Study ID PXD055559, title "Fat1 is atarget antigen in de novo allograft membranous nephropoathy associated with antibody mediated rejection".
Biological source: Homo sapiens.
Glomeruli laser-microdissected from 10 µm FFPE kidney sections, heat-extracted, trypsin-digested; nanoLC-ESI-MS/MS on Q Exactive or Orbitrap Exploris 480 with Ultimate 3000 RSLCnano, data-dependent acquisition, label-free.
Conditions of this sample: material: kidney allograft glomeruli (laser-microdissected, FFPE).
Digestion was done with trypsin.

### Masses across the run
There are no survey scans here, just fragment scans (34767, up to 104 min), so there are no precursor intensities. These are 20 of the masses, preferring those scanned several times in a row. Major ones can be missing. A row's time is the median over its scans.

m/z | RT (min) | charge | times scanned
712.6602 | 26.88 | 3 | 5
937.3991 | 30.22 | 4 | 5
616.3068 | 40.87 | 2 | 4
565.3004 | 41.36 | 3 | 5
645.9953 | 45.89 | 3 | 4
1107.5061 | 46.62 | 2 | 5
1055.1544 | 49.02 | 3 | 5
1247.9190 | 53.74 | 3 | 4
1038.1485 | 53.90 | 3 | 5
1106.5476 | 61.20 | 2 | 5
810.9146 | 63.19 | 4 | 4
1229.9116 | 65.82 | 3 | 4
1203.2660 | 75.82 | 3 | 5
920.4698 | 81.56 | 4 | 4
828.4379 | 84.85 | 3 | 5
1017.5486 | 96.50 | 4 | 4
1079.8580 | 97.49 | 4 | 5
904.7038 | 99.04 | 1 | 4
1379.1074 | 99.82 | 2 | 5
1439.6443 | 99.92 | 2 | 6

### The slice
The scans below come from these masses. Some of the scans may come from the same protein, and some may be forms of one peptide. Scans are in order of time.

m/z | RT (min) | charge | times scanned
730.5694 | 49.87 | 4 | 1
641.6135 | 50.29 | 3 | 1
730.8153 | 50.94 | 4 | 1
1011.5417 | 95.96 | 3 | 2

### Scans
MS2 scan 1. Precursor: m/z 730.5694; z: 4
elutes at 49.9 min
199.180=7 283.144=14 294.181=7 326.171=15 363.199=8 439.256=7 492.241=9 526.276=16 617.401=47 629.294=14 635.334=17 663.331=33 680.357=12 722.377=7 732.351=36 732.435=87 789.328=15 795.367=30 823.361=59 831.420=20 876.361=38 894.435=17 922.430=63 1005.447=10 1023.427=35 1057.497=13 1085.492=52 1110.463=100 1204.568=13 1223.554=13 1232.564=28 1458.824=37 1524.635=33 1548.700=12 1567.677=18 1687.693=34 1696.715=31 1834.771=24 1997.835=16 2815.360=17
Ranking:
  SRPANHC[+57.0215]VYFYGDEISFSC[+57.0215]HETSR (99%)
Ions assigned:
y(3): 363.199
y(4): 492.241
b(5): 526.276
y(5): 629.294
a(6): 635.334
b(6): 663.331
y(6): 789.328
a(7): 795.367
b(7): 823.361
y(7): 876.361
a(8): 894.435
b(8): 922.430
y(8): 1023.427
a(9): 1057.497
b(9): 1085.492
y(9): 1110.463
a(10): 1204.568
y(10): 1223.554
b(10): 1232.564
y(13): 1524.635
b(13): 1567.677
y(14): 1687.693
b(14): 1696.715
y(15): 1834.771
y(16): 1997.835

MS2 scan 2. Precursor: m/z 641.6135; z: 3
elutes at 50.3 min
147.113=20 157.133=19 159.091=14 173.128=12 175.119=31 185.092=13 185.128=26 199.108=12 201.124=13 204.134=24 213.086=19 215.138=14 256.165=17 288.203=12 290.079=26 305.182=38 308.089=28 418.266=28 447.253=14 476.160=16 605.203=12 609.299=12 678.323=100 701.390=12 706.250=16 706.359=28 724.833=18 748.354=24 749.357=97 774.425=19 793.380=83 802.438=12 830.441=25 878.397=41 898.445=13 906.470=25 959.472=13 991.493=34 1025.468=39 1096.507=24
Ranking:
  C[+57.0215]EWETPEGC[+57.0215]EQVLTGK (99%)
Ions assigned:
y(1): 147.113
W immonium: 159.091
y(4)-17^2: 201.124
y(2): 204.134
b(2): 290.079
y(3): 305.182
y(4): 418.266
b(3): 476.160
b(4): 605.203
y(11)^2: 609.299
b(5): 706.250
y(9): 991.493

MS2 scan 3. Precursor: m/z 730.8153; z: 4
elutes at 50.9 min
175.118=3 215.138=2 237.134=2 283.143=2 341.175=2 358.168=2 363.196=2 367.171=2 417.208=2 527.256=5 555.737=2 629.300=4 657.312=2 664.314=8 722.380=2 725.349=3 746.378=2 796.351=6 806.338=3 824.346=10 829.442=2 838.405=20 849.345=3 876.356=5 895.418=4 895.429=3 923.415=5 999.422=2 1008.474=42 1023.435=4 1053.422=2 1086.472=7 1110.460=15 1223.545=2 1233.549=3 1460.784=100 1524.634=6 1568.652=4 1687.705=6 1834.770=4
Relative to scan 1, this peptide measures about 0.98 Da heavier. Recurring here: scan 1's y(5), y(7), y(8), y(9), y(10), y(13), y(14) and y(15). Shifted by that mass: that scan's b(5) to 527.256, b(6) to 664.314, b(7) to 824.346, b(8) to 923.415, b(9) to 1086.472.
Ranking:
  SRPAN[+0.9840]HC[+57.0215]VYFYGDEISFSC[+57.0215]HETSR (95%)
Ions assigned:
y(1): 175.118
y(3): 363.196
b(5): 527.256
y(9)^2: 555.737
y(5): 629.300
b(6): 664.314
a(7): 796.351
b(7)-18: 806.338
b(7): 824.346
b(14)^2: 849.345
y(7): 876.356
a(8): 895.418
b(8): 923.415
y(16)^2: 999.422
y(8): 1023.435
b(9): 1086.472
y(9): 1110.460
y(10): 1223.545
b(10): 1233.549
y(13): 1524.634
b(13): 1568.652
y(14): 1687.705
y(15): 1834.770

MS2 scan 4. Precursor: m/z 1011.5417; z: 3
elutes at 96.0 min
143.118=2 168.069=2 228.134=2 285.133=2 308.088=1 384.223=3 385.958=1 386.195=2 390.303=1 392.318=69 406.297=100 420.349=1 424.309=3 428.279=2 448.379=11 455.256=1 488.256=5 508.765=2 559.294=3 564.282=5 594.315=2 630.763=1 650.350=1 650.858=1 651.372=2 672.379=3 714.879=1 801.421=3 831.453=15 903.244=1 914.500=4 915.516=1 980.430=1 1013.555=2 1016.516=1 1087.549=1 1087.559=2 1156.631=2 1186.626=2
Ranking:
  [+57.0215]-IGVGAPVYMAAVLEYLTAEILELAGNAAR (35%)
Ions assigned:
a(1): 143.118
b(2): 228.134
b(4): 384.223
b(5): 455.256
y(5): 488.256
y(6): 559.294
b(7): 651.372
y(7): 672.379
y(8): 801.421
y(9): 914.500
b(10): 1016.516
b(11): 1087.559
y(11): 1156.631
b(12): 1186.626

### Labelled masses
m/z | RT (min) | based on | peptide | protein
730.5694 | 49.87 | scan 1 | SRPANHC[+57.0215]VYFYGDEISFSC[+57.0215]HETSR | C4BPA
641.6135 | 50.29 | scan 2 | C[+57.0215]EWETPEGC[+57.0215]EQVLTGK | C4BPA
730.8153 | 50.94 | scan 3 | SRPAN[+0.9840]HC[+57.0215]VYFYGDEISFSC[+57.0215]HETSR | C4BPA
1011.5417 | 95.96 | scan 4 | [+57.0215]-IGVGAPVYMAAVLEYLTAEILELAGNAAR (only a guess) | MACROH2A1, if the peptide is right

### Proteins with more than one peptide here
- Scans 1, 2 and 3: 2 peptides of C4b-binding protein alpha chain (C4BPA, P04003). These scans cover residues 381-404 and 538-553 of its 597 residues.